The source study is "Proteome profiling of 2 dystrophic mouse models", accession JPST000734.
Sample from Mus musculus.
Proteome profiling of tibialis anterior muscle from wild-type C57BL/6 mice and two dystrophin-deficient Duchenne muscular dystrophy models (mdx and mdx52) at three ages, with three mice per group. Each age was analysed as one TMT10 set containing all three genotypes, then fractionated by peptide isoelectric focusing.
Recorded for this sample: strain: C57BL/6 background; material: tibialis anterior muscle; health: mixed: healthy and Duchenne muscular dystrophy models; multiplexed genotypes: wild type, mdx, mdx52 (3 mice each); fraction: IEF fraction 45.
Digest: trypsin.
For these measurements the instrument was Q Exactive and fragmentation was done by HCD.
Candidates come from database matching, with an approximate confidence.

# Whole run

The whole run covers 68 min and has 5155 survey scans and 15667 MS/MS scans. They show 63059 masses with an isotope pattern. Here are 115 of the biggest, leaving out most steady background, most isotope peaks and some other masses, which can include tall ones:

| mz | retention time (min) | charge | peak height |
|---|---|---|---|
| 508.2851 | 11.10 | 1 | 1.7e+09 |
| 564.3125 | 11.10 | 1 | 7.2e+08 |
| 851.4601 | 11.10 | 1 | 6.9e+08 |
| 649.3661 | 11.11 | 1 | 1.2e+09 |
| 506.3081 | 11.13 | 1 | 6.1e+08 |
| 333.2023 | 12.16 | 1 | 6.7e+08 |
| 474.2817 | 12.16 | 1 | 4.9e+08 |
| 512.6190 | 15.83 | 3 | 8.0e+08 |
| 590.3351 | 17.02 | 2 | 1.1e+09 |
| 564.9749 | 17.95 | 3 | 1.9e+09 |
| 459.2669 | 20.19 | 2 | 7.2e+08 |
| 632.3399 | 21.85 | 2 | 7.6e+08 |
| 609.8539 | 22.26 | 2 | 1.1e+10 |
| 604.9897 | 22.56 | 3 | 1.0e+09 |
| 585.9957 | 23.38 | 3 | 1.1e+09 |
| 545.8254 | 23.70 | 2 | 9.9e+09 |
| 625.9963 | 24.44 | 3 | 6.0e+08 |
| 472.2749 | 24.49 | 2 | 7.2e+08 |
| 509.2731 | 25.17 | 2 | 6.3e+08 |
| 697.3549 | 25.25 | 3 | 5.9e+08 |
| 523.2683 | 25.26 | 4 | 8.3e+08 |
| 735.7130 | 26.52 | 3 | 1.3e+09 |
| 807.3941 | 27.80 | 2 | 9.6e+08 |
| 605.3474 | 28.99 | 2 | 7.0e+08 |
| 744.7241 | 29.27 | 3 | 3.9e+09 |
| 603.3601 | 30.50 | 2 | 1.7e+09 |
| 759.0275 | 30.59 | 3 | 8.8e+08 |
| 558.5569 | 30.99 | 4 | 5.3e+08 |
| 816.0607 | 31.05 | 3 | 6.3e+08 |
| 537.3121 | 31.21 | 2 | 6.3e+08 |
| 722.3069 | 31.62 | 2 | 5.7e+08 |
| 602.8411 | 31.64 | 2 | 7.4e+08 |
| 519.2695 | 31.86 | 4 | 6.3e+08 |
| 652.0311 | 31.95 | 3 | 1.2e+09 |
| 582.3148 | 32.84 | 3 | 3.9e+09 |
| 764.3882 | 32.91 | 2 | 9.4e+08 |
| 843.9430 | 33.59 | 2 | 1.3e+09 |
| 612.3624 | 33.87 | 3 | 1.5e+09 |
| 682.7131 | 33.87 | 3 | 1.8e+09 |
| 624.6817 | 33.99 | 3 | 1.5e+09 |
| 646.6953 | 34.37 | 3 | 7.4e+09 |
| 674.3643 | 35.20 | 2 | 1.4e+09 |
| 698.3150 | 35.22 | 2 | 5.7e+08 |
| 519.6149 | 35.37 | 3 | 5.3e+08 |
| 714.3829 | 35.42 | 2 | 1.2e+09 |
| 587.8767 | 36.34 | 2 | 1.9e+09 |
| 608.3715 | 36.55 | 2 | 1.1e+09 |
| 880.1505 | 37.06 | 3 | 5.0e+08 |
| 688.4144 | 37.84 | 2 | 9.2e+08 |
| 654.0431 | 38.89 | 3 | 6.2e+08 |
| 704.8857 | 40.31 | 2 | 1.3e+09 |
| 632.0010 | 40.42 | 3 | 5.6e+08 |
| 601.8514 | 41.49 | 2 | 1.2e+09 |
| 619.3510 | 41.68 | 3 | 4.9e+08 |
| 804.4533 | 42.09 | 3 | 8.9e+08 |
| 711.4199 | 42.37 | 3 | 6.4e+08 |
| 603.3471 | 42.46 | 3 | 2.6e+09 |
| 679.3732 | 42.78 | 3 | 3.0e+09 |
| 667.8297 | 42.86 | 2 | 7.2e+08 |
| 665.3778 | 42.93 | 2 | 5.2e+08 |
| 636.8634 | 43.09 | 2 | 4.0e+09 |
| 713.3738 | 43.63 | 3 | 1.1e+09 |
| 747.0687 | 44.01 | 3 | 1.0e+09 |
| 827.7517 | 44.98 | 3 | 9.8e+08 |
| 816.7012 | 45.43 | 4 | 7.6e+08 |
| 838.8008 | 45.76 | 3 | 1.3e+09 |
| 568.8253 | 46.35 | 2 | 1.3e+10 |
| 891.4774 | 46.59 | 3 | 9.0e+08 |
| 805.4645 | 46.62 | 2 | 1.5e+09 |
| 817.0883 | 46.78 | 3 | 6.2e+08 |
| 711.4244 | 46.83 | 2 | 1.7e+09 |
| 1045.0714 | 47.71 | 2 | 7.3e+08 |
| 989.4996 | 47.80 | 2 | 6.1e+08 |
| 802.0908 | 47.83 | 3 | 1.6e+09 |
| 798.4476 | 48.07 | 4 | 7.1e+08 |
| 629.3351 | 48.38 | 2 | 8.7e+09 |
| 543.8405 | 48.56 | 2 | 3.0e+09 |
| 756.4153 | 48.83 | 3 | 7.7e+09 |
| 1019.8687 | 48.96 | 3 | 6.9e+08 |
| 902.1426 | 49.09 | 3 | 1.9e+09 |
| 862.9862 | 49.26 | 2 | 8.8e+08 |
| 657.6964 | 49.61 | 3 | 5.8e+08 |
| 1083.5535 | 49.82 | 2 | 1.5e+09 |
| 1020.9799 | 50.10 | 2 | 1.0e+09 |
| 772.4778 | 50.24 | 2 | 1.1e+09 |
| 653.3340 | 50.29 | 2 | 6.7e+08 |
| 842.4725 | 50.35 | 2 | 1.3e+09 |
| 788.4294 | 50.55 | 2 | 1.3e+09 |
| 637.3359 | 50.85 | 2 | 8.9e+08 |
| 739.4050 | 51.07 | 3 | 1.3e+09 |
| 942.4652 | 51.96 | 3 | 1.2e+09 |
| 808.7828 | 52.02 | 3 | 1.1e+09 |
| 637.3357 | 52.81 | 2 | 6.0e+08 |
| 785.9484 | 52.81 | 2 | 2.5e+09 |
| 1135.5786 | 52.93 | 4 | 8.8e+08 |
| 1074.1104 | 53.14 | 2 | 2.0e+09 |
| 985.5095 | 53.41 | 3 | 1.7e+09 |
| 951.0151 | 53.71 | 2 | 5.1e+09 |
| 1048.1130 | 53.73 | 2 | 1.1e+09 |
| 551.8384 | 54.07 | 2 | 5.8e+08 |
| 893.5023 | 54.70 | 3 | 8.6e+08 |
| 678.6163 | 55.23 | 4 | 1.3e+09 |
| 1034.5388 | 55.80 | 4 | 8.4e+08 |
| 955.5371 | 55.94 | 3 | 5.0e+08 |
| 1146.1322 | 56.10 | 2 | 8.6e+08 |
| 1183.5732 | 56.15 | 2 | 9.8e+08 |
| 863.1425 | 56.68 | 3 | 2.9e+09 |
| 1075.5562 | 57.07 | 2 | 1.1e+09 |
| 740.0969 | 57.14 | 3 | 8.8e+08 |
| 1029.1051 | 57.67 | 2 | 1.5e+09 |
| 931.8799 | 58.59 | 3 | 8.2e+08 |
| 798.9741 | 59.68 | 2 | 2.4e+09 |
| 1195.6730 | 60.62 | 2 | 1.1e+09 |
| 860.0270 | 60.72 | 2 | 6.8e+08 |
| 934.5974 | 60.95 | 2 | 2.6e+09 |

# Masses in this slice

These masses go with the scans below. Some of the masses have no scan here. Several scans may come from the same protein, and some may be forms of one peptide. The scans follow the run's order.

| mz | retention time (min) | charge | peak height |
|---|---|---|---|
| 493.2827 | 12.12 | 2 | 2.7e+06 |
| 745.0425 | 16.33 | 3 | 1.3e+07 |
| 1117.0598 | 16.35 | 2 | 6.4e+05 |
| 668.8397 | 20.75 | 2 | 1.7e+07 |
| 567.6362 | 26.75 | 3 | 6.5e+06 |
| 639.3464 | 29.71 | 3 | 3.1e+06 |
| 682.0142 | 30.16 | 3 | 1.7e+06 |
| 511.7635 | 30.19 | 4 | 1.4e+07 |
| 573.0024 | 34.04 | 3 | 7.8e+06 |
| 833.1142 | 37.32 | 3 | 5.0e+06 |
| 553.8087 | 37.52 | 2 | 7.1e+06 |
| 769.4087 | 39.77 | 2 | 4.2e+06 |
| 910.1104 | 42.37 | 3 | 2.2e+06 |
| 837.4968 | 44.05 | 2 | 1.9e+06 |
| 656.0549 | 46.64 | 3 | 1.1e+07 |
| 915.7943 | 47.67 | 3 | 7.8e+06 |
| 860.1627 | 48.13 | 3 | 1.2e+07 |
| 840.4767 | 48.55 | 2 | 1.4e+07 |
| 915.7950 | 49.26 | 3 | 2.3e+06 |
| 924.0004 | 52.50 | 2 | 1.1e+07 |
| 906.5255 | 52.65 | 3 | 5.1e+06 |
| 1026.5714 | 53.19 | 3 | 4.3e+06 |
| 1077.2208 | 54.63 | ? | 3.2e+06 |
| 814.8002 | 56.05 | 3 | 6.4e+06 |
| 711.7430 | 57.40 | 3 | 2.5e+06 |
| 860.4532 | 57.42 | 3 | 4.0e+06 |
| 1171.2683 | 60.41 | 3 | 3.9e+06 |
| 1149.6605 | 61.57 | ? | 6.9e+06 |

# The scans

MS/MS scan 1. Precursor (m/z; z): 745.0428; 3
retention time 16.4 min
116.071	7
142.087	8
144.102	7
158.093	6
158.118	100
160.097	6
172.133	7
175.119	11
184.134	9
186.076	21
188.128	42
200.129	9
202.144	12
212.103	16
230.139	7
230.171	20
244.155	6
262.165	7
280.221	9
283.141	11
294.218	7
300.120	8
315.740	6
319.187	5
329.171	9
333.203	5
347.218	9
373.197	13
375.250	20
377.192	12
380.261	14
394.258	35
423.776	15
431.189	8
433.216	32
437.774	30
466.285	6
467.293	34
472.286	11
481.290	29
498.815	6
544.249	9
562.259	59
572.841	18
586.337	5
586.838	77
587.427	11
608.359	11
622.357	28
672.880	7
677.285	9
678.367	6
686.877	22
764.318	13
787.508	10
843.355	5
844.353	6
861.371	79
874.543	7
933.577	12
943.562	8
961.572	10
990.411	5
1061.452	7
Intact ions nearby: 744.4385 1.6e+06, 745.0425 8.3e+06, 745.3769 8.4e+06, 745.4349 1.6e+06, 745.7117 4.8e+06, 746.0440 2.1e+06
ID: (tmt)-K(tmt)AESSPNAEPSDEGNSR, probability 99%
Explained peaks: y1 175.119 | y4 433.216 | y5 562.259 | y6 677.285 | y7 764.318 | y8 861.371 | y8(2+) 431.189 | y9 990.411 | y10 1061.452 | b1 587.427 | b1(2+) 294.218 | b3 787.508 | b3(2+) 394.258 | b4 874.543 | b4(2+) 437.774 | b5 961.572 | b5(2+) 481.290 | b7(2+) 586.838 | b8(2+) 622.357 | b9(2+) 686.877 | y1-NH3 158.093 | y5-H2O 544.249 | y8-H2O 843.355 | b5-H2O 943.562 | b5-H2O(2+) 472.286 | b9-NH3(2+) 678.367 | a5 933.577 | int(PN) 212.103 | int(PNA) 283.141 | int(PSD) 300.120 | whole tag 230.171 | y8-H2O isotope 844.353

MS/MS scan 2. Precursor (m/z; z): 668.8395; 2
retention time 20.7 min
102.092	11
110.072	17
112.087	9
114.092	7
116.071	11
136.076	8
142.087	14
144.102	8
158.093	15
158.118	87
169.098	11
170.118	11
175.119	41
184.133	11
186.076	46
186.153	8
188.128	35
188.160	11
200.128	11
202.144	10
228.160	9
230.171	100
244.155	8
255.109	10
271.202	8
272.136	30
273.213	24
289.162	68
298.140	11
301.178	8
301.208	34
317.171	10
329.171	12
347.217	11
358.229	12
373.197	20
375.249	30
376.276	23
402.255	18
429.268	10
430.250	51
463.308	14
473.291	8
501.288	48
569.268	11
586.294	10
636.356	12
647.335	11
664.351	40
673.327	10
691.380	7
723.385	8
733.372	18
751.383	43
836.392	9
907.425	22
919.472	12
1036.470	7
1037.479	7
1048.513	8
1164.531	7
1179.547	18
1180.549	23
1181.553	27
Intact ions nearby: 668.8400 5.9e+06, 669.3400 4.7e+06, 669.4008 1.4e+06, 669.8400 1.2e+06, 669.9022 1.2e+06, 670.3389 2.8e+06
ID: (tmt)-AEAYSPAENR, probability 99%
Explained peaks: y1 175.119 | y2 289.162 | y5 586.294 | y6 673.327 | y7 836.392 | y8 907.425 | y9 1036.470 | b1 301.208 | b2 430.250 | b3 501.288 | b4 664.351 | b5 751.383 | b7 919.472 | b8 1048.513 | y1-NH3 158.093 | y2-NH3 272.136 | y5-NH3 569.268 | b5-H2O 733.372 | a1 273.213 | a2 402.255 | a3 473.291 | a4 636.356 | a5 723.385 | int(PA) 169.098 | int(PAE) 298.140 | immonium R-NH3 112.087 | immonium Y 136.076 | whole tag 230.171 | y9 isotope 1037.479

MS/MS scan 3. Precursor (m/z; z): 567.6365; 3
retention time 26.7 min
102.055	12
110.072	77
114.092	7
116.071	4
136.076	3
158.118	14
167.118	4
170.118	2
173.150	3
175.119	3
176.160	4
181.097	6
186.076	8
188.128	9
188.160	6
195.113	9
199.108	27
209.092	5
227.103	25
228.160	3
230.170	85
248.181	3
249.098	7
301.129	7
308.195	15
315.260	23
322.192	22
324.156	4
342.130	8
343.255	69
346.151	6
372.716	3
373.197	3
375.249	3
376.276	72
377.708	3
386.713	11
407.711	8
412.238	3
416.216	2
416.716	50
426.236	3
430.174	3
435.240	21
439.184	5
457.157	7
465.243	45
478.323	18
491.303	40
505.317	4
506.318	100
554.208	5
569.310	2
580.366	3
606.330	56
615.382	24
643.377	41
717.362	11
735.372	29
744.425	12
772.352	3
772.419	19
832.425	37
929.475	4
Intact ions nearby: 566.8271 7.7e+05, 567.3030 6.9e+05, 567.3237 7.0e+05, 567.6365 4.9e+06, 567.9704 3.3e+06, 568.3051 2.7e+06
ID: (tmt)-LYHEPPEDDK(tmt), probability 99%
Explained peaks: y1 376.276 | y2 491.303 | y3 606.330 | y4 735.372 | y5 832.425 | y5(2+) 416.716 | y6 929.475 | y6(2+) 465.243 | b1 343.255 | b2 506.318 | b3 643.377 | b3(2+) 322.192 | b4 772.419 | b4(2+) 386.713 | b5(2+) 435.240 | y4-H2O 717.362 | y5-H2O(2+) 407.711 | b4-H2O(2+) 377.708 | b5-H2O(2+) 426.236 | a1 315.260 | a2 478.323 | a3 615.382 | a4 744.425 | int(PP-CO) 167.118 | int(PP) 195.113 | int(EP-CO) 199.108 | int(EP-H2O) 209.092 | int(EP) 227.103 | int(YH) 301.129 | int(EPP) 324.156 | int(PED) 342.130 | int(YHE) 430.174 | int(PPED) 439.184 | int(PEDD) 457.157 | int(PPEDD) 554.208 | immonium E 102.055 | immonium H 110.072 | immonium Y 136.076 | whole tag 230.170

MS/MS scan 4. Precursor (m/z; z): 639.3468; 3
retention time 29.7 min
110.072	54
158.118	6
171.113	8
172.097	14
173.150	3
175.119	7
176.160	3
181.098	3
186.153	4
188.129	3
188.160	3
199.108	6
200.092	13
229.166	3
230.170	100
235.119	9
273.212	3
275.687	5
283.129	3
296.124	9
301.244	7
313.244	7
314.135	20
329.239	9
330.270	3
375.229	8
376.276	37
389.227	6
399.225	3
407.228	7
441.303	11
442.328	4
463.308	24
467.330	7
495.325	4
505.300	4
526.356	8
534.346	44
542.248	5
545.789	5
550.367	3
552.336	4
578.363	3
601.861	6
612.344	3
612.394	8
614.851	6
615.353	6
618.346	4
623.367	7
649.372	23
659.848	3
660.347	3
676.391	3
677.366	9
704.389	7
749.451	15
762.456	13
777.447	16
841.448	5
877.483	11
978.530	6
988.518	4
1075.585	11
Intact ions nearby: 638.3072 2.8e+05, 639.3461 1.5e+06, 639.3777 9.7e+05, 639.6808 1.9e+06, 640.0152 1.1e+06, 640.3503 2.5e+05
ID: (tmt)-VM(ox)K(succ)HPTDLDASK(tmt), probability 90%
Explained peaks: y1 376.276 | y2 463.308 | y3 534.346 | y4 649.372 | y5 762.456 | y6 877.483 | y7 978.530 | y8 1075.585 | b1 329.239 | b3 704.389 | b4 841.448 | b4-CH4SO 777.447 | a1 301.244 | a3 676.391 | int(PTD-H2O) 296.124 | int(PTD) 314.135 | int(PTDLD) 542.248 | immonium H 110.072 | whole tag 230.170

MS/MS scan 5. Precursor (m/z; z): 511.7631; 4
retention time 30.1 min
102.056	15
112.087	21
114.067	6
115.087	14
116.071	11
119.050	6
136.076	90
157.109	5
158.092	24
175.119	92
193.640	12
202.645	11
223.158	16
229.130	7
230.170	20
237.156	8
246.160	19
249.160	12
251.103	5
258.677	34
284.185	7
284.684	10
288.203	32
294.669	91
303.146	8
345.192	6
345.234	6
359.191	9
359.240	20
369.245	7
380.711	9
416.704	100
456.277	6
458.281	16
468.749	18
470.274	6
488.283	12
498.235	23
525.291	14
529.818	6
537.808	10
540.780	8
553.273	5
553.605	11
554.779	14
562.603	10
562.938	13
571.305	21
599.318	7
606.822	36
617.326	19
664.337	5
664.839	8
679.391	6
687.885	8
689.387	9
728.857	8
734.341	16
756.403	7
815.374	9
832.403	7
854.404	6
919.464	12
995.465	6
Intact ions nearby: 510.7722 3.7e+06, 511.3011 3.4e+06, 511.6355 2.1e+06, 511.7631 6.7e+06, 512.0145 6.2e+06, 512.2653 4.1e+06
ID: (tmt)-RSDEDYLYREELAR, probability 99%
Explained peaks: y1 175.119 | y3 359.240 | y4 488.283 | y5 617.326 | y7(2+) 468.749 | y8(2+) 525.291 | y9(2+) 606.822 | y10(2+) 664.337 | y11(2+) 728.857 | b1(2+) 193.640 | b2(2+) 237.156 | b3(2+) 294.669 | b4(2+) 359.191 | b5 832.403 | b5(2+) 416.704 | b6 995.465 | b6(2+) 498.235 | b7(2+) 554.779 | b11(3+) 562.603 | y1-H2O 157.109 | y1-NH3 158.092 | y2-NH3 229.130 | y4-H2O 470.274 | y5-H2O 599.318 | y6-NH3 756.403 | y7-NH3 919.464 | b2-NH3 456.277 | b3-NH3 571.305 | b5-NH3 815.374 | immonium E 102.056 | immonium R-NH3 112.087 | immonium Y 136.076 | whole tag 230.170 | b11(3+) isotope 562.938 | y10(2+) isotope 664.839

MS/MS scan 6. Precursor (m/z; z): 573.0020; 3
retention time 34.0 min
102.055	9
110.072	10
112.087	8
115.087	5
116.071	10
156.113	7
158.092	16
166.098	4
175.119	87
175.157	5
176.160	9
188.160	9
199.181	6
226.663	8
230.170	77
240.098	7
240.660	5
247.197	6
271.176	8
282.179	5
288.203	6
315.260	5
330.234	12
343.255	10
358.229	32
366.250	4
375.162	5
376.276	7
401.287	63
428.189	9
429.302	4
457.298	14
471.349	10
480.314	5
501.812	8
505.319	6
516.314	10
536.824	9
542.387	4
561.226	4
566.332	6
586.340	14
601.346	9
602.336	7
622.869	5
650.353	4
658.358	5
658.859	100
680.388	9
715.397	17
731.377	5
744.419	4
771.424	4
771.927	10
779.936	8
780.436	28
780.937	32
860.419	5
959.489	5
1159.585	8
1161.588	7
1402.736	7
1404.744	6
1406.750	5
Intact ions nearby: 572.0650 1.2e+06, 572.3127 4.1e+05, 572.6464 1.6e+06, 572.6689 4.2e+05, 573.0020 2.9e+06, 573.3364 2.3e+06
ID: (tmt)-QVEEK(tmt)EDLLR, probability 99%
Explained peaks: y1 175.119 | y2 288.203 | y3 401.287 | y4 516.314 | y6(2+) 501.812 | y7(2+) 566.332 | y9(2+) 680.388 | b1 358.229 | b2 457.298 | b3 586.340 | b5(2+) 536.824 | b6(2+) 601.346 | b7(2+) 658.859 | y1-NH3 158.092 | y2-NH3 271.176 | a1 330.234 | a2 429.302 | int(K(tmt)ED) 602.336 | int(EK(tmt)ED) 731.377 | immonium E 102.055 | immonium R-NH3 112.087 | whole tag 230.170

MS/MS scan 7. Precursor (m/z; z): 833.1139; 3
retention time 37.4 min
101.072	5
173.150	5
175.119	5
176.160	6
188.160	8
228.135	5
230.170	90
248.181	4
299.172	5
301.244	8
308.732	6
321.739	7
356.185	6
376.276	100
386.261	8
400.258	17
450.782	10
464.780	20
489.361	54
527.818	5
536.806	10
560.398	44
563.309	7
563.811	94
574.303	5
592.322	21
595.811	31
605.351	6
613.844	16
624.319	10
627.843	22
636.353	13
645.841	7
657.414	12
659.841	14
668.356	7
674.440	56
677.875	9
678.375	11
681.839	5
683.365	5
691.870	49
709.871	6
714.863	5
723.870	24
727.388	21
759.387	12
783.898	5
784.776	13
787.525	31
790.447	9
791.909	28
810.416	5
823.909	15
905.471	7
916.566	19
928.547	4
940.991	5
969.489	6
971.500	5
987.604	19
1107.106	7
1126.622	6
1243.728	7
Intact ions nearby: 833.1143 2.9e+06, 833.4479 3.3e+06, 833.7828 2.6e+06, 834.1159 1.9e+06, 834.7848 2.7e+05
ID: (tmt)-M(ox)K(tmt)EEM(ox)DGAQAELNALK(tmt), probability 99%
Explained peaks: y1 376.276 | y2 489.361 | y3 560.398 | y4 674.440 | y5 787.525 | y6 916.566 | y7 987.604 | y10 1243.728 | y4-NH3 657.414 | b4-CH4SO 928.547 | int(LNA) 299.172 | immonium Q 101.072 | whole tag 230.170

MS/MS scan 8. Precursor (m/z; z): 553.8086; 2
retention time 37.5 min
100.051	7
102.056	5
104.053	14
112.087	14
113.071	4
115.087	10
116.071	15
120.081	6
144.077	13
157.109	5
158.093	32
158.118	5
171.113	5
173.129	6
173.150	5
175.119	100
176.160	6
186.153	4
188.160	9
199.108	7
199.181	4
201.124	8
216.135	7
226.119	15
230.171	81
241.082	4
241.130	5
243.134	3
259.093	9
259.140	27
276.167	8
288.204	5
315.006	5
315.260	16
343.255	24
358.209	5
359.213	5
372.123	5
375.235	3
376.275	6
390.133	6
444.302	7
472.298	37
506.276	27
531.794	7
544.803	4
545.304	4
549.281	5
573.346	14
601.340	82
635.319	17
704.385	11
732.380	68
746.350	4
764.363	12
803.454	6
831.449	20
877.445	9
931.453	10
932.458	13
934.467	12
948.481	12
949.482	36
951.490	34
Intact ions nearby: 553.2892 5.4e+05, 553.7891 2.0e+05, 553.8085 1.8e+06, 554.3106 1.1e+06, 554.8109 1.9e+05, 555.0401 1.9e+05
ID: (tmt)-LEEMVTR, probability 99%
Explained peaks: y1 175.119 | y2 276.167 | y3 375.235 | y4 506.276 | y5 635.319 | y6 764.363 | b1 343.255 | b2 472.298 | b3 601.340 | b4 732.380 | b5 831.449 | y1-H2O 157.109 | y1-NH3 158.093 | y2-NH3 259.140 | y3-NH3 358.209 | y6-H2O 746.350 | a1 315.260 | a2 444.302 | a3 573.346 | a4 704.385 | a5 803.454 | prec-H2O(2+) 544.803 | int(VT-CO) 173.129 | int(VT) 201.124 | int(EE-H2O) 241.082 | int(EE) 259.093 | int(EEM-H2O) 372.123 | int(EEM) 390.133 | immonium E 102.056 | immonium M 104.053 | immonium R-NH3 112.087 | whole tag 230.171 | prec-H2O(2+) isotope 545.304

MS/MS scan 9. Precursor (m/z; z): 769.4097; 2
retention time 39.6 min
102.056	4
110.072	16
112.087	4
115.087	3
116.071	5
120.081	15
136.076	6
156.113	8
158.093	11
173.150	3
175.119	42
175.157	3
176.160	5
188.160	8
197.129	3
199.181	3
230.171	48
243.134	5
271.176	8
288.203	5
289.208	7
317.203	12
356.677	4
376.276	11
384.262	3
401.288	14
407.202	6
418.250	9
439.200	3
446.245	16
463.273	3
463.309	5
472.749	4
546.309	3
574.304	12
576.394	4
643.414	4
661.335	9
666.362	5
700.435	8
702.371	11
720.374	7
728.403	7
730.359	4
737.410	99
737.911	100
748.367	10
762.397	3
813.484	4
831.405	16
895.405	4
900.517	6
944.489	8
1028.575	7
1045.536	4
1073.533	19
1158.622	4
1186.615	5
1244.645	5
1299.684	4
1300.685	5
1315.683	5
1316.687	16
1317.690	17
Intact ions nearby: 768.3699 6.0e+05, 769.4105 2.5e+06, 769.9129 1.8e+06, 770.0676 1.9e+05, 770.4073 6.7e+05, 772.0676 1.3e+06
ID: (tmt)-SEQSSM(ox)LELLR, probability 99%
Explained peaks: y1 175.119 | y2 288.203 | y3 401.288 | y5 643.414 | b1 317.203 | b2 446.245 | b3 574.304 | b4 661.335 | b5 748.367 | b6 895.405 | y1-NH3 158.093 | y2-NH3 271.176 | y3-NH3 384.262 | y7-CH4SO 813.484 | y8-CH4SO 900.517 | y9-CH4SO 1028.575 | b5-H2O 730.359 | b6-CH4SO 831.405 | b7-CH4SO 944.489 | b8-CH4SO 1073.533 | b9-CH4SO 1186.615 | a1 289.208 | a2 418.250 | a3 546.309 | a5 720.374 | prec-CH4SO(2+) 737.410 | immonium E 102.056 | immonium R-NH3 112.087 | whole tag 230.171 | prec-CH4SO(2+) isotope 737.911

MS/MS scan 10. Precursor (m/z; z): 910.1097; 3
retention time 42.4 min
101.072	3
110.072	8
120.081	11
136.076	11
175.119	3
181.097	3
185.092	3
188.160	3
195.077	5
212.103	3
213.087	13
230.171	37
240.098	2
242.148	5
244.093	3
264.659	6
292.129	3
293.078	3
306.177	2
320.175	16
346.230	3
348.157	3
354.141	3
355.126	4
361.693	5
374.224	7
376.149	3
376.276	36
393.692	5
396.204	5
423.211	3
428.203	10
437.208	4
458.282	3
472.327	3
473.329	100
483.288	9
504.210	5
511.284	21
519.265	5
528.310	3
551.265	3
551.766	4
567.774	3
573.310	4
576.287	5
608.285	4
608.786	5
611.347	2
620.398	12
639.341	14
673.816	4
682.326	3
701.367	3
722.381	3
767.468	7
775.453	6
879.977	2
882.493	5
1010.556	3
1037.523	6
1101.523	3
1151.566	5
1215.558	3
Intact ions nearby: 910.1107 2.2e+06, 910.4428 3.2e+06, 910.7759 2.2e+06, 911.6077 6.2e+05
ID: (tmt)-GSHQM(ox)SLDNPDYQQDFFPK(tmt), probability 99%
Explained peaks: y1 376.276 | y2 473.329 | y3 620.398 | y4 767.468 | y5 882.493 | y6 1010.556 | b2 374.224 | b3 511.284 | b4 639.341 | b4(2+) 320.175 | b5(2+) 393.692 | b6(2+) 437.208 | b8 1101.523 | b8(2+) 551.265 | b9 1215.558 | b9(2+) 608.285 | b5-CH4SO 722.381 | b6-H2O(2+) 428.203 | b8-CH4SO 1037.523 | b9-CH4SO 1151.566 | a2 346.230 | a3 483.288 | a4 611.347 | int(PD-CO) 185.092 | int(NP) 212.103 | int(PD) 213.087 | int(QD) 244.093 | int(YQ) 292.129 | int(M(ox)SL) 348.157 | int(PDY) 376.149 | int(PDYQ) 504.210 | immonium Q 101.072 | immonium H 110.072 | immonium F 120.081 | immonium Y 136.076 | whole tag 230.171 | b8(2+) isotope 551.766 | b9(2+) isotope 608.786

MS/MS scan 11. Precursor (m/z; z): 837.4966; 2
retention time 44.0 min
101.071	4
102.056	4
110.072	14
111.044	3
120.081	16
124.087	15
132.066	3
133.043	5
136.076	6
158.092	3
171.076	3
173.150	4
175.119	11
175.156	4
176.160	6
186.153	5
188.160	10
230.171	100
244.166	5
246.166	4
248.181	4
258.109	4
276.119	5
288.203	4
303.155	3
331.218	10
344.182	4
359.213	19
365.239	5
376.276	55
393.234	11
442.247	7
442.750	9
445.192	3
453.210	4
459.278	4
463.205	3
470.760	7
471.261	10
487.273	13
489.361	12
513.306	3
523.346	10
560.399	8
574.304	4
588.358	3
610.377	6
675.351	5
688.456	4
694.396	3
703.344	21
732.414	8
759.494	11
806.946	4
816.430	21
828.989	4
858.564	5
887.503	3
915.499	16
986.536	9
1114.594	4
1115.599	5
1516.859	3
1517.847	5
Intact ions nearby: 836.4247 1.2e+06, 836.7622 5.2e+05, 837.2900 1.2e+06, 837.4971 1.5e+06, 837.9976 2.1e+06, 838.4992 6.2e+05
ID: (tmt)-EQSELVAQALK(tmt), probability 99%
Explained peaks: y1 376.276 | y2 489.361 | y3 560.399 | y4 688.456 | y5 759.494 | y6 858.564 | b1 359.213 | b2 487.273 | b3 574.304 | b4 703.344 | b5 816.430 | b6 915.499 | b7 986.536 | b8 1114.594 | a1 331.218 | a2 459.278 | a4 675.351 | a6 887.503 | prec-NH3(2+) 828.989 | immonium Q 101.071 | immonium E 102.056 | whole tag 230.171 | b8 isotope 1115.599

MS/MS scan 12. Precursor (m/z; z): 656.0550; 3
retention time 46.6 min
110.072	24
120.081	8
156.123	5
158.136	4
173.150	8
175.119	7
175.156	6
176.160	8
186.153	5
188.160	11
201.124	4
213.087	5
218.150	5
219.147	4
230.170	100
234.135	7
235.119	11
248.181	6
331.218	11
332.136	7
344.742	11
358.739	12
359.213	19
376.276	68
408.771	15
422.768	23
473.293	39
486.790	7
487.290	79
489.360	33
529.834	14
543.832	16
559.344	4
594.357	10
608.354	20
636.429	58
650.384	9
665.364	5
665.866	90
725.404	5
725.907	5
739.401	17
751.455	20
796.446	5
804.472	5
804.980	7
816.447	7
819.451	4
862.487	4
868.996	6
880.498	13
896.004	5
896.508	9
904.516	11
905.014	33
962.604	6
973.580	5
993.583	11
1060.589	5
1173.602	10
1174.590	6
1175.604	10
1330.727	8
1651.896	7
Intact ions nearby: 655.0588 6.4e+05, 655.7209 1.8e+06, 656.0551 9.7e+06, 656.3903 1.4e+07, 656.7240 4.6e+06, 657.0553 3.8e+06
ID: (tmt)-EK(tmt)QELEDFLK(tmt), probability 99%
Explained peaks: y1 376.276 | y2 489.360 | y3 636.429 | y4 751.455 | y5 880.498 | y6 993.583 | y9(2+) 804.472 | b1 359.213 | b2(2+) 358.739 | b3(2+) 422.768 | b4 973.580 | b4(2+) 487.290 | b5(2+) 543.832 | b6(2+) 608.354 | b7 1330.727 | b7(2+) 665.866 | b8(2+) 739.401 | y5-H2O 862.487 | a1 331.218 | prec-NH3(3+) 650.384 | immonium F 120.081 | whole tag 230.170 | y9(2+) isotope 804.980

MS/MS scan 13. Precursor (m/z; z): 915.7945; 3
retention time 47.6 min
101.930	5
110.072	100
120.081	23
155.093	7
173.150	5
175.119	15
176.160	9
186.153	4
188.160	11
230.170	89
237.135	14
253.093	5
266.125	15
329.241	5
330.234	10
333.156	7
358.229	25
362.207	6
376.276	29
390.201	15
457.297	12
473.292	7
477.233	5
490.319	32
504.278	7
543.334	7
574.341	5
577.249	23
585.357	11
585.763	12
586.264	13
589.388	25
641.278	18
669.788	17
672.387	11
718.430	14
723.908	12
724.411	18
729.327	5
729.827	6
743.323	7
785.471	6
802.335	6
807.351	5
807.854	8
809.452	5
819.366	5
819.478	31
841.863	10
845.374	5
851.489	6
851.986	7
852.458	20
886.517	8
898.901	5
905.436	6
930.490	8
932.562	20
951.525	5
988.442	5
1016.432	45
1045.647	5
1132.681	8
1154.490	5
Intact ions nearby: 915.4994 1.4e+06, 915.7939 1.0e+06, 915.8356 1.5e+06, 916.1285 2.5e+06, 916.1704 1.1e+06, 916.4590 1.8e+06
ID: unassigned

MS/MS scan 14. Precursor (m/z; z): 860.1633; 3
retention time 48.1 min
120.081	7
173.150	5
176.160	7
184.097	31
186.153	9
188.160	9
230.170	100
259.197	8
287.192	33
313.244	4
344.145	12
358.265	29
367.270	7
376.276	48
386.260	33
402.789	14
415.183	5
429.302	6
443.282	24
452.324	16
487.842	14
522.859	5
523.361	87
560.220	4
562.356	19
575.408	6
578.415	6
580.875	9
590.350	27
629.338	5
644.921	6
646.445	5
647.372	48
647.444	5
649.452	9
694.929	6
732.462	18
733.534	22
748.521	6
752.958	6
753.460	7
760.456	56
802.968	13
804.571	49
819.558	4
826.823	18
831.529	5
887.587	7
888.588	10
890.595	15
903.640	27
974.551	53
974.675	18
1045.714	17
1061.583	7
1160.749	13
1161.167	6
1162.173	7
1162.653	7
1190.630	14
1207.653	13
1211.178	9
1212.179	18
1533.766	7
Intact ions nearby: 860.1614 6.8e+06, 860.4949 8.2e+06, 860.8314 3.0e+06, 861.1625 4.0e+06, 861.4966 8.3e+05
ID: (tmt)-GVGFGLVDSEK(succ)DAAVAK(tmt)K(tmt), probability 90%
Explained peaks: y1 376.276 | y2 733.534 | y2(2+) 367.270 | y3 804.571 | y3(2+) 402.789 | y4 903.640 | y4(2+) 452.324 | y5 974.675 | y5(2+) 487.842 | y6 1045.714 | y6(2+) 523.361 | y7 1160.749 | y7(2+) 580.875 | y8(2+) 694.929 | y10(2+) 802.968 | b1 287.192 | b2 386.260 | b3 443.282 | b4 590.350 | b5 647.372 | b6 760.456 | b8 974.551 | b9 1061.583 | b10 1190.630 | b12 1533.766 | a1 259.197 | a2 358.265 | a4 562.356 | a6 732.462 | int(K(succ)D) 344.145 | int(K(succ)DA) 415.183 | int(AK(tmt)) 429.302 | int(DSEK(succ)) 560.220 | immonium F 120.081 | whole tag 230.170

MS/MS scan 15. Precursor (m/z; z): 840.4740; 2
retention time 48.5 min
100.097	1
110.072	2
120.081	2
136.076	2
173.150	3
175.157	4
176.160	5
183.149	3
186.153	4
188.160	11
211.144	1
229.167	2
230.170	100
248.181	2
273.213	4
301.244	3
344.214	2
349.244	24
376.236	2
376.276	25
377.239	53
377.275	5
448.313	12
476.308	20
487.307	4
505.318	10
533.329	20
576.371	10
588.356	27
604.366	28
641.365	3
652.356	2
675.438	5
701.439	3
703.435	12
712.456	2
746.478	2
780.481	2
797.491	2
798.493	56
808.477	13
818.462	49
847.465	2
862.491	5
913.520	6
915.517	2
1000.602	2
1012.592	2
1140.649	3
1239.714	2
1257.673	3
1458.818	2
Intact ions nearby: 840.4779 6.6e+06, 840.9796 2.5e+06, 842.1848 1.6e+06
ID: (tmt)-FVGAVDPIM(ox)EK(tmt), probability 99%
Explained peaks: y1 376.276 | y2 505.318 | y3 652.356 | y5 862.491 | b1 377.239 | b2 476.308 | b3 533.329 | b4 604.366 | b5 703.435 | b6 818.462 | b7 915.517 | y2-H2O 487.307 | y3-CH4SO 588.356 | y4-CH4SO 701.439 | y5-CH4SO 798.493 | y6-CH4SO 913.520 | y7-CH4SO 1012.592 | y9-CH4SO 1140.649 | y10-CH4SO 1239.714 | a1 349.244 | a2 448.313 | a4 576.371 | a5 675.438 | prec-CH4SO(2+) 808.477 | int(PI-CO) 183.149 | int(PI) 211.144 | immonium F 120.081 | whole tag 230.170

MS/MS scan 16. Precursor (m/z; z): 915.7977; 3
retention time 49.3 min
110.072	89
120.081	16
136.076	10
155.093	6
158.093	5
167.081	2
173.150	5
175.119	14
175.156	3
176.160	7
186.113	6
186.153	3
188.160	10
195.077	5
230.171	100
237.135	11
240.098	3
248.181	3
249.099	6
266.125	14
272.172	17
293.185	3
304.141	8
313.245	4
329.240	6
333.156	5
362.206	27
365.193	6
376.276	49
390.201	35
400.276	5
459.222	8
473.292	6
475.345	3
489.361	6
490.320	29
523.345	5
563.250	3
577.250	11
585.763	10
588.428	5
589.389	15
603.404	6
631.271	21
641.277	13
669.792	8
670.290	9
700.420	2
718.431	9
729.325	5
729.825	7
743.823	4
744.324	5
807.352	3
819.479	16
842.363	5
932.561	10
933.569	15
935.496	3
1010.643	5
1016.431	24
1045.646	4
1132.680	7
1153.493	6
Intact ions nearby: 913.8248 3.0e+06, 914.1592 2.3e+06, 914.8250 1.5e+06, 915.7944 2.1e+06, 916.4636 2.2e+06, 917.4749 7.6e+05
ID: (tmt)-C(cam)SGN(-nh3)GGGDVHQGFQSLLTEVNK(tmt), probability 70%
Explained peaks: y1 376.276 | y2 490.320 | y3 589.389 | y4 718.431 | y5 819.479 | y6 932.561 | y7 1045.646 | y8 1132.680 | b1 390.201 | b4 631.271 | b9 1016.431 | b10 1153.493 | b10(2+) 577.250 | b11(2+) 641.277 | b12(2+) 669.792 | b14(2+) 807.352 | y2-NH3 473.292 | y4-H2O 700.420 | b2-H2O 459.222 | b15-NH3(2+) 842.363 | a1 362.206 | int(VH) 237.135 | int(HQ) 266.125 | int(QGF) 333.156 | int(VHQ) 365.193 | immonium H 110.072 | immonium F 120.081 | whole tag 230.171 | b12(2+) isotope 670.290

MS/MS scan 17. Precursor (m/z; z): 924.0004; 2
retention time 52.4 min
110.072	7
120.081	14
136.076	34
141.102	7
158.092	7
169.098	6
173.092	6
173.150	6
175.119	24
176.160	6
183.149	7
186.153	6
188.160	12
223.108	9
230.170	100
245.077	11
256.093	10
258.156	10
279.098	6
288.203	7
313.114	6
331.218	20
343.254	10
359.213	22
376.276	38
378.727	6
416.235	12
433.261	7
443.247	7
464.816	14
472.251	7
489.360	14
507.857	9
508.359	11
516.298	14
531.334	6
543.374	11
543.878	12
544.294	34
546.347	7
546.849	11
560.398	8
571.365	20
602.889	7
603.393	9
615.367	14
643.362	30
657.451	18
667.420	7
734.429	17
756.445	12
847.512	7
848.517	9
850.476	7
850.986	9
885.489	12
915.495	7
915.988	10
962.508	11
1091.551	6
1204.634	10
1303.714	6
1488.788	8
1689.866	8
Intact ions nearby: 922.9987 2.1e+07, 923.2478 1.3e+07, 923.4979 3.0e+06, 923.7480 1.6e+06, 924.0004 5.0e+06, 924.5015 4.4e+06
ID: (tmt)-EGQVLEC(cam)SLINSIR, probability 99%
Explained peaks: y1 175.119 | y2 288.203 | y8 962.508 | y9 1091.551 | y10 1204.634 | y11 1303.714 | y13 1488.788 | b1 359.213 | b2 416.235 | b3 544.294 | b4 643.362 | b5 756.445 | b6 885.489 | y1-NH3 158.092 | y4-NH3 472.251 | a1 331.218 | a3 516.298 | a4 615.367 | whole tag 230.170

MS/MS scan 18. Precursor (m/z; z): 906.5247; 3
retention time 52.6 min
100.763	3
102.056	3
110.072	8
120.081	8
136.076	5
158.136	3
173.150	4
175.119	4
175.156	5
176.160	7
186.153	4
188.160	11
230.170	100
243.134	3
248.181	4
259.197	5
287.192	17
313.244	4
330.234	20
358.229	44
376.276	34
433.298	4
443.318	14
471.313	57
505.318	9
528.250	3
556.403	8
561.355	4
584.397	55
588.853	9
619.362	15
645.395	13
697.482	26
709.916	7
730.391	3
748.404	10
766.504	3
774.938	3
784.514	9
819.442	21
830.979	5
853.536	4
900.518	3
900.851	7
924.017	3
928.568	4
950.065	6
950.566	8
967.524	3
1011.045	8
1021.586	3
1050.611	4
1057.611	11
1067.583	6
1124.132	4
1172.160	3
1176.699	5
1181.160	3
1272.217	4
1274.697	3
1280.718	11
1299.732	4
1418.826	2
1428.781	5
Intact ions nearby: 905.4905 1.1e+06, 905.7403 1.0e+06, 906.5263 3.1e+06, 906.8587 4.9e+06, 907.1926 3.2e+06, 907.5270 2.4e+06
ID: (tmt)-GALLLSSGELEELK(tmt)AENEK(tmt), probability 99%
Explained peaks: y1 376.276 | y2 505.318 | y3 619.362 | y4 748.404 | y5 819.442 | y6 1176.699 | y6(2+) 588.853 | y7(2+) 645.395 | y8 1418.826 | y8(2+) 709.916 | y10(2+) 830.979 | y12(2+) 924.017 | y13(2+) 967.524 | y14(2+) 1011.045 | y15(2+) 1067.583 | y16(2+) 1124.132 | b1 287.192 | b2 358.229 | b3 471.313 | b4 584.397 | b5 697.482 | b6 784.514 | b8 928.568 | b9 1057.611 | b11 1299.732 | b12 1428.781 | b14(2+) 950.065 | y4-H2O 730.391 | y17-NH3(2+) 1172.160 | b6-H2O 766.504 | b7-H2O 853.536 | a1 259.197 | a2 330.234 | a3 443.318 | a4 556.403 | prec-H2O(3+) 900.518 | prec-NH3(3+) 900.851 | int(EL) 243.134 | immonium E 102.056 | whole tag 230.170 | b14(2+) isotope 950.566

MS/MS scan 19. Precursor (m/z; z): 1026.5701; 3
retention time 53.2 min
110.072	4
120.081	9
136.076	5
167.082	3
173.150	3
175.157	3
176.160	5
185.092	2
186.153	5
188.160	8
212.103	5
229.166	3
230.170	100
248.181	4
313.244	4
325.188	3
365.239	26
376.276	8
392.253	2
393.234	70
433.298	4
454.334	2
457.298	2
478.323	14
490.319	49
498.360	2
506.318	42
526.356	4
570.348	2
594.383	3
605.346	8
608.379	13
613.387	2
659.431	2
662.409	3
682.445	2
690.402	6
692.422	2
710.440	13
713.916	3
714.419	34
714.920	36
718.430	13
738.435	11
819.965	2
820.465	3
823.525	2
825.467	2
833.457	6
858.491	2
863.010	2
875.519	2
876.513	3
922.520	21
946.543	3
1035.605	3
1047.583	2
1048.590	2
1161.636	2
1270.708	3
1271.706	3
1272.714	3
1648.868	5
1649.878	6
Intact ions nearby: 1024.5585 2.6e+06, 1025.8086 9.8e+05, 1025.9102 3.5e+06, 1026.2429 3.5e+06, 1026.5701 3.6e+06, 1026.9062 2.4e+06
ID: (tmt)-YLPSPAK(tmt)PDPNLYNTLDLN(deam)GGK(tmt) as its M+2 isotope, probability 90%
Explained peaks: y1 376.276 | y2 433.298 | y3 490.319 | y4 605.346 | y5 718.430 | y6 833.457 | y7 946.543 | y8 1047.583 | y9 1161.636 | y13 1648.868 | b1 393.234 | b2 506.318 | b4 690.402 | b6 858.491 | b7(2+) 608.379 | b9(2+) 714.419 | b11(2+) 819.965 | b12(2+) 876.513 | a1 365.239 | a2 478.323 | a4 662.409 | int(PS-H2O) 167.082 | int(PS) 185.092 | int(PN) 212.103 | int(PNL) 325.188 | int(PAK(tmt)) 526.356 | int(K(tmt)PD) 570.348 | int(SPAK(tmt)) 613.387 | int(PSPAK(tmt)) 710.440 | int(PAK(tmt)PD) 738.435 | immonium Y 136.076 | whole tag 230.170 | b9(2+) isotope 714.920 | b11(2+) isotope 820.465 | y8 isotope 1048.590 | y13 isotope 1649.878

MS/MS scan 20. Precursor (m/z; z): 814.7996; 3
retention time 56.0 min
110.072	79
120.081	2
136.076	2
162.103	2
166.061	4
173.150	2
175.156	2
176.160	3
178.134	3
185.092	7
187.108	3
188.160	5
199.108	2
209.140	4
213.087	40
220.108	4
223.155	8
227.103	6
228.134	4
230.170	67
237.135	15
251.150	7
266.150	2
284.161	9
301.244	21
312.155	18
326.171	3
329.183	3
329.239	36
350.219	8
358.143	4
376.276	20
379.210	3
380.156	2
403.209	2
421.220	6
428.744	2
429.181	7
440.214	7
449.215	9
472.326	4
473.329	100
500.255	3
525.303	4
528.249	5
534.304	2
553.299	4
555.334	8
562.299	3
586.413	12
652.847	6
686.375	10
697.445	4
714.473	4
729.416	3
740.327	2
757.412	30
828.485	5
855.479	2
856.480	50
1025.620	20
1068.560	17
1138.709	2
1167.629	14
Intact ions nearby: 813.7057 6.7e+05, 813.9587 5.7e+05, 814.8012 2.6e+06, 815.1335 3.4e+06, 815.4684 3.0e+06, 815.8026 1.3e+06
ID: (tmt)-VPEMAVPDVHLPDVQLPK(tmt), probability 99%
Explained peaks: y1 376.276 | y2 473.329 | y3 586.413 | y4 714.473 | y7 1025.620 | y8 1138.709 | b1 329.239 | b3 555.334 | b4 686.375 | b5 757.412 | b6 856.480 | b8 1068.560 | b9 1167.629 | b10(2+) 652.847 | y4-NH3 697.445 | a1 301.244 | a5 729.416 | a6 828.485 | int(PD-CO) 185.092 | int(PE-CO) 199.108 | int(VH-CO) 209.140 | int(PD) 213.087 | int(HL-CO) 223.155 | int(PE) 227.103 | int(VQ) 228.134 | int(VH) 237.135 | int(HL) 251.150 | int(VPD) 312.155 | int(LPD) 326.171 | int(VHL) 350.219 | int(PEM) 358.143 | int(PEMA) 429.181 | int(PDVQ) 440.214 | int(PDVH) 449.215 | int(PEMAV) 528.249 | int(PDVQL) 553.299 | int(PDVHL) 562.299 | immonium H 110.072 | whole tag 230.170

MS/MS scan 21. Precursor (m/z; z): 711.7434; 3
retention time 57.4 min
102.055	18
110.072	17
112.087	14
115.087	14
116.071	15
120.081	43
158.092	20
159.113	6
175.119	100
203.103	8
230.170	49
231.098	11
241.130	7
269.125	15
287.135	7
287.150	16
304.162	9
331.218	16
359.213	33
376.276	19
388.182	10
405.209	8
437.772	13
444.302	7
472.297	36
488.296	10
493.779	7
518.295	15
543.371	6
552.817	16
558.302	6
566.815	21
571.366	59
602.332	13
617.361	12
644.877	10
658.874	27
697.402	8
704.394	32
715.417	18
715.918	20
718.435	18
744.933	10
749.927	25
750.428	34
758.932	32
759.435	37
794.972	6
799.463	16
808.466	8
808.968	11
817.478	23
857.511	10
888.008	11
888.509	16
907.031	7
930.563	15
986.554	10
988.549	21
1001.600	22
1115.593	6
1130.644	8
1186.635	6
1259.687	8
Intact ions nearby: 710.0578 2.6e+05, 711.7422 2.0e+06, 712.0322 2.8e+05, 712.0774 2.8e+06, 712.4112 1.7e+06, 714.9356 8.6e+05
ID: (tmt)-ELVFREEALLSVLTER, probability 99%
Explained peaks: y1 175.119 | y2 304.162 | y3 405.209 | y4 518.295 | y5 617.361 | y6 704.394 | y7 817.478 | y8 930.563 | y9 1001.600 | y10 1130.644 | y11 1259.687 | y15(2+) 888.008 | b1 359.213 | b2 472.297 | b3 571.366 | b4 718.435 | b5(2+) 437.772 | b7(2+) 566.815 | b8(2+) 602.332 | b9(2+) 658.874 | b10(2+) 715.417 | b11(2+) 758.932 | b12(2+) 808.466 | y1-NH3 158.092 | y2-NH3 287.135 | y3-NH3 388.182 | y7-H2O 799.463 | b5-NH3 857.511 | b6-NH3 986.554 | b6-NH3(2+) 493.779 | b7-NH3 1115.593 | b7-NH3(2+) 558.302 | b8-NH3 1186.635 | b11-H2O(2+) 749.927 | a1 331.218 | a2 444.302 | a3 543.371 | int(TE-CO) 203.103 | int(TE) 231.098 | immonium E 102.055 | immonium R-NH3 112.087 | immonium F 120.081 | whole tag 230.170 | b10(2+) isotope 715.918 | b11-H2O(2+) isotope 750.428 | b11(2+) isotope 759.435 | b12(2+) isotope 808.968 | y15(2+) isotope 888.509

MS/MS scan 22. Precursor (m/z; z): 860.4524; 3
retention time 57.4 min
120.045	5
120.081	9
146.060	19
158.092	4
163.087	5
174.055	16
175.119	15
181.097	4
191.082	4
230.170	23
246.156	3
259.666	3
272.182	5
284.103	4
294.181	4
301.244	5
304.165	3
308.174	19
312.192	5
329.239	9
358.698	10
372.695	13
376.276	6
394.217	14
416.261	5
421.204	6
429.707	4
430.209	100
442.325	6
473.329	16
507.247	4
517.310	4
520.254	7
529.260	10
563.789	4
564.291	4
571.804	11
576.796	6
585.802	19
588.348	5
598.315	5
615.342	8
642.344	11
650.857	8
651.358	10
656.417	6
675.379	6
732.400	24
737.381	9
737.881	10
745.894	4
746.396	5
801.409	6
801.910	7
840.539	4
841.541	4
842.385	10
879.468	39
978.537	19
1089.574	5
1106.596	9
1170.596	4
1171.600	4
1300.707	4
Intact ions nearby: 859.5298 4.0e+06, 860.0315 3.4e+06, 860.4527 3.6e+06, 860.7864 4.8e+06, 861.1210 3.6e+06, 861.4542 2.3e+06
ID: (tmt)-NRDEDPTLLW(kyn)QVFGSATGLAR, probability 90%
Explained peaks: y1 175.119 | y2 246.156 | y4 416.261 | y5 517.310 | y6 588.348 | y7 675.379 | y8 732.400 | y9 879.468 | y10 978.537 | y11 1106.596 | b3 615.342 | b3(2+) 308.174 | b4(2+) 372.695 | b5(2+) 430.209 | b7(2+) 529.260 | b8 1170.596 | b8(2+) 585.802 | b9(2+) 642.344 | b10(2+) 737.381 | b11(2+) 801.409 | y1-NH3 158.092 | y11-NH3 1089.574 | b3-NH3 598.315 | b5-NH3 842.385 | b5-H2O(2+) 421.204 | b7-H2O(2+) 520.254 | b8-H2O(2+) 576.796 | int(PTL-H2O) 294.181 | int(LW(kyn)) 304.165 | int(PTL) 312.192 | immonium F 120.081 | whole tag 230.170 | b10(2+) isotope 737.881 | b11(2+) isotope 801.910 | b8 isotope 1171.600

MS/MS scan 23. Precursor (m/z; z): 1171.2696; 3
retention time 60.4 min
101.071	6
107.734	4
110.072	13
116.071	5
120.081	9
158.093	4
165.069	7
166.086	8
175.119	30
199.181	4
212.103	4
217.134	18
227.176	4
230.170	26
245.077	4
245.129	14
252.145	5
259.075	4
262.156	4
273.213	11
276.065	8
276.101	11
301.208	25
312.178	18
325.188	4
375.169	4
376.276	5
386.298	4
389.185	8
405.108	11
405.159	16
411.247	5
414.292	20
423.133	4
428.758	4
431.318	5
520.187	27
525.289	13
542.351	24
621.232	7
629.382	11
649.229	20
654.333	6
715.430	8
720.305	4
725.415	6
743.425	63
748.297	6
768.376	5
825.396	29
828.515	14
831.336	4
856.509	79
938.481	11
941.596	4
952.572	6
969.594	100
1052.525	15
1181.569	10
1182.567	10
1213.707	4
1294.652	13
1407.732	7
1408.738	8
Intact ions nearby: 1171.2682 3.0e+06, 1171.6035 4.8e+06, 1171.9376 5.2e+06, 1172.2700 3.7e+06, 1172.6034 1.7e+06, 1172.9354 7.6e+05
ID: (tmt)-ALQSNILPFC(cam)DEVM(ox)QLLLENLGNENVHR, probability 99%
Explained peaks: y1 175.119 | y2 312.178 | y3 411.247 | y4 525.289 | y5 654.333 | y6 768.376 | y7 825.396 | y8 938.481 | y9 1052.525 | y10 1181.569 | y11 1294.652 | y12 1407.732 | b1 301.208 | b2 414.292 | b3 542.351 | b4 629.382 | b5 743.425 | b6 856.509 | b7 969.594 | b9 1213.707 | y1-NH3 158.093 | b5-H2O 725.415 | b7-NH3 952.572 | a1 273.213 | a2 386.298 | a5 715.430 | a6 828.515 | a7 941.596 | int(IL-CO) 199.181 | int(PF-CO) 217.134 | int(IL) 227.176 | int(DE) 245.077 | int(PF) 245.129 | int(C(cam)D) 276.065 | int(M(ox)Q) 276.101 | int(VM(ox)Q) 375.169 | int(M(ox)QL) 389.185 | int(C(cam)DE) 405.108 | int(PFC(cam)) 405.159 | int(FC(cam)D) 423.133 | int(PFC(cam)D) 520.187 | int(PFC(cam)DE) 649.229 | int(PFC(cam)DEV) 748.297 | immonium Q 101.071 | immonium H 110.072 | immonium F 120.081 | whole tag 230.170 | y10 isotope 1182.567 | y12 isotope 1408.738

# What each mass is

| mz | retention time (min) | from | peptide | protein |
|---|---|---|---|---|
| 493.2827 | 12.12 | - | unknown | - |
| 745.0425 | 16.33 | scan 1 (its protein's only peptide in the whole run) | (tmt)-K(tmt)AESSPNAEPSDEGNSR | Sparcl1 (rests on one peptide) |
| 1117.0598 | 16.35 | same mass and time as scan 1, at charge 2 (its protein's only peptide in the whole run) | (tmt)-K(tmt)AESSPNAEPSDEGNSR | Sparcl1 (rests on one peptide) |
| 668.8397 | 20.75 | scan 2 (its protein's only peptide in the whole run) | (tmt)-AEAYSPAENR | Abcd2 (rests on one peptide) |
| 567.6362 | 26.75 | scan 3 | (tmt)-LYHEPPEDDK(tmt) | Casq1 |
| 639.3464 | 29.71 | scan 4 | (tmt)-VM(ox)K(succ)HPTDLDASK(tmt) | Ckmt2 |
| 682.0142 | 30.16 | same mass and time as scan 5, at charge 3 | (tmt)-RSDEDYLYREELAR | Por |
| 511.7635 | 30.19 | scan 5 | (tmt)-RSDEDYLYREELAR | Por |
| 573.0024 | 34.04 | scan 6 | (tmt)-QVEEK(tmt)EDLLR | Sfr1 |
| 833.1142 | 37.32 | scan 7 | (tmt)-M(ox)K(tmt)EEM(ox)DGAQAELNALK(tmt) | Tsg101 |
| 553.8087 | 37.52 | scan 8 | (tmt)-LEEMVTR | Tsg101 |
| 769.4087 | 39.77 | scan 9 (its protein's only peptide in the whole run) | (tmt)-SEQSSM(ox)LELLR | Vps53 (rests on one peptide) |
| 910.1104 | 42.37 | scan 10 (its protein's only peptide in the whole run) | (tmt)-GSHQM(ox)SLDNPDYQQDFFPK(tmt) | Egfr (rests on one peptide) |
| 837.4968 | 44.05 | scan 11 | (tmt)-EQSELVAQALK(tmt) | Dnajc13 |
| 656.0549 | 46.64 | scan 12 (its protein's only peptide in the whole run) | (tmt)-EK(tmt)QELEDFLK(tmt) | Rabep1 (rests on one peptide) |
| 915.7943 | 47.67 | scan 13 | unknown | - |
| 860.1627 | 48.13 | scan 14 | (tmt)-GVGFGLVDSEK(succ)DAAVAK(tmt)K(tmt) | Casq1 |
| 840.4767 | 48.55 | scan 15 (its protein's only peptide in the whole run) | (tmt)-FVGAVDPIM(ox)EK(tmt) | Asl (rests on one peptide) |
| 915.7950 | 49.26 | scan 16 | (tmt)-C(cam)SGN(-nh3)GGGDVHQGFQSLLTEVNK(tmt) (uncertain) | Serpinb6, if the peptide is right |
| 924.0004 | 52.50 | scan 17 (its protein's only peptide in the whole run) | (tmt)-EGQVLEC(cam)SLINSIR | Plcb4 (rests on one peptide) |
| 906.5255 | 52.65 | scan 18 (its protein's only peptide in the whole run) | (tmt)-GALLLSSGELEELK(tmt)AENEK(tmt) | Golgb1 (rests on one peptide) |
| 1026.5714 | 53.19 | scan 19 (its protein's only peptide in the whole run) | (tmt)-YLPSPAK(tmt)PDPNLYNTLDLN(deam)GGK(tmt) as its M+2 isotope | Slc4a1 (rests on one peptide) |
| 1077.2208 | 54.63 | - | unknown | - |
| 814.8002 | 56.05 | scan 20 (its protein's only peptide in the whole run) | (tmt)-VPEMAVPDVHLPDVQLPK(tmt) | Prx (rests on one peptide) |
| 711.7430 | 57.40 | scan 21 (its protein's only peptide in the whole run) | (tmt)-ELVFREEALLSVLTER | Oplah (rests on one peptide) |
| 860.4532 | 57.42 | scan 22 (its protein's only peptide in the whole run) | (tmt)-NRDEDPTLLW(kyn)QVFGSATGLAR | Cacna2d1 (rests on one peptide) |
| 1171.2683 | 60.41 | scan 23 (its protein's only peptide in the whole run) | (tmt)-ALQSNILPFC(cam)DEVM(ox)QLLLENLGNENVHR | Kpnb1 (rests on one peptide) |
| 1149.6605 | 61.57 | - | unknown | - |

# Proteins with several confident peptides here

- Scans 3 and 14: 2 peptides of Calsequestrin-1 (Casq1, O09165). These scans cover residues 70-79 and 103-120 of its 405 residues.
- Scans 7 and 8: 2 peptides of Tumor susceptibility gene 101 protein (Tsg101, Q61187). These scans cover residues 243-258 and 271-277 of its 391 residues.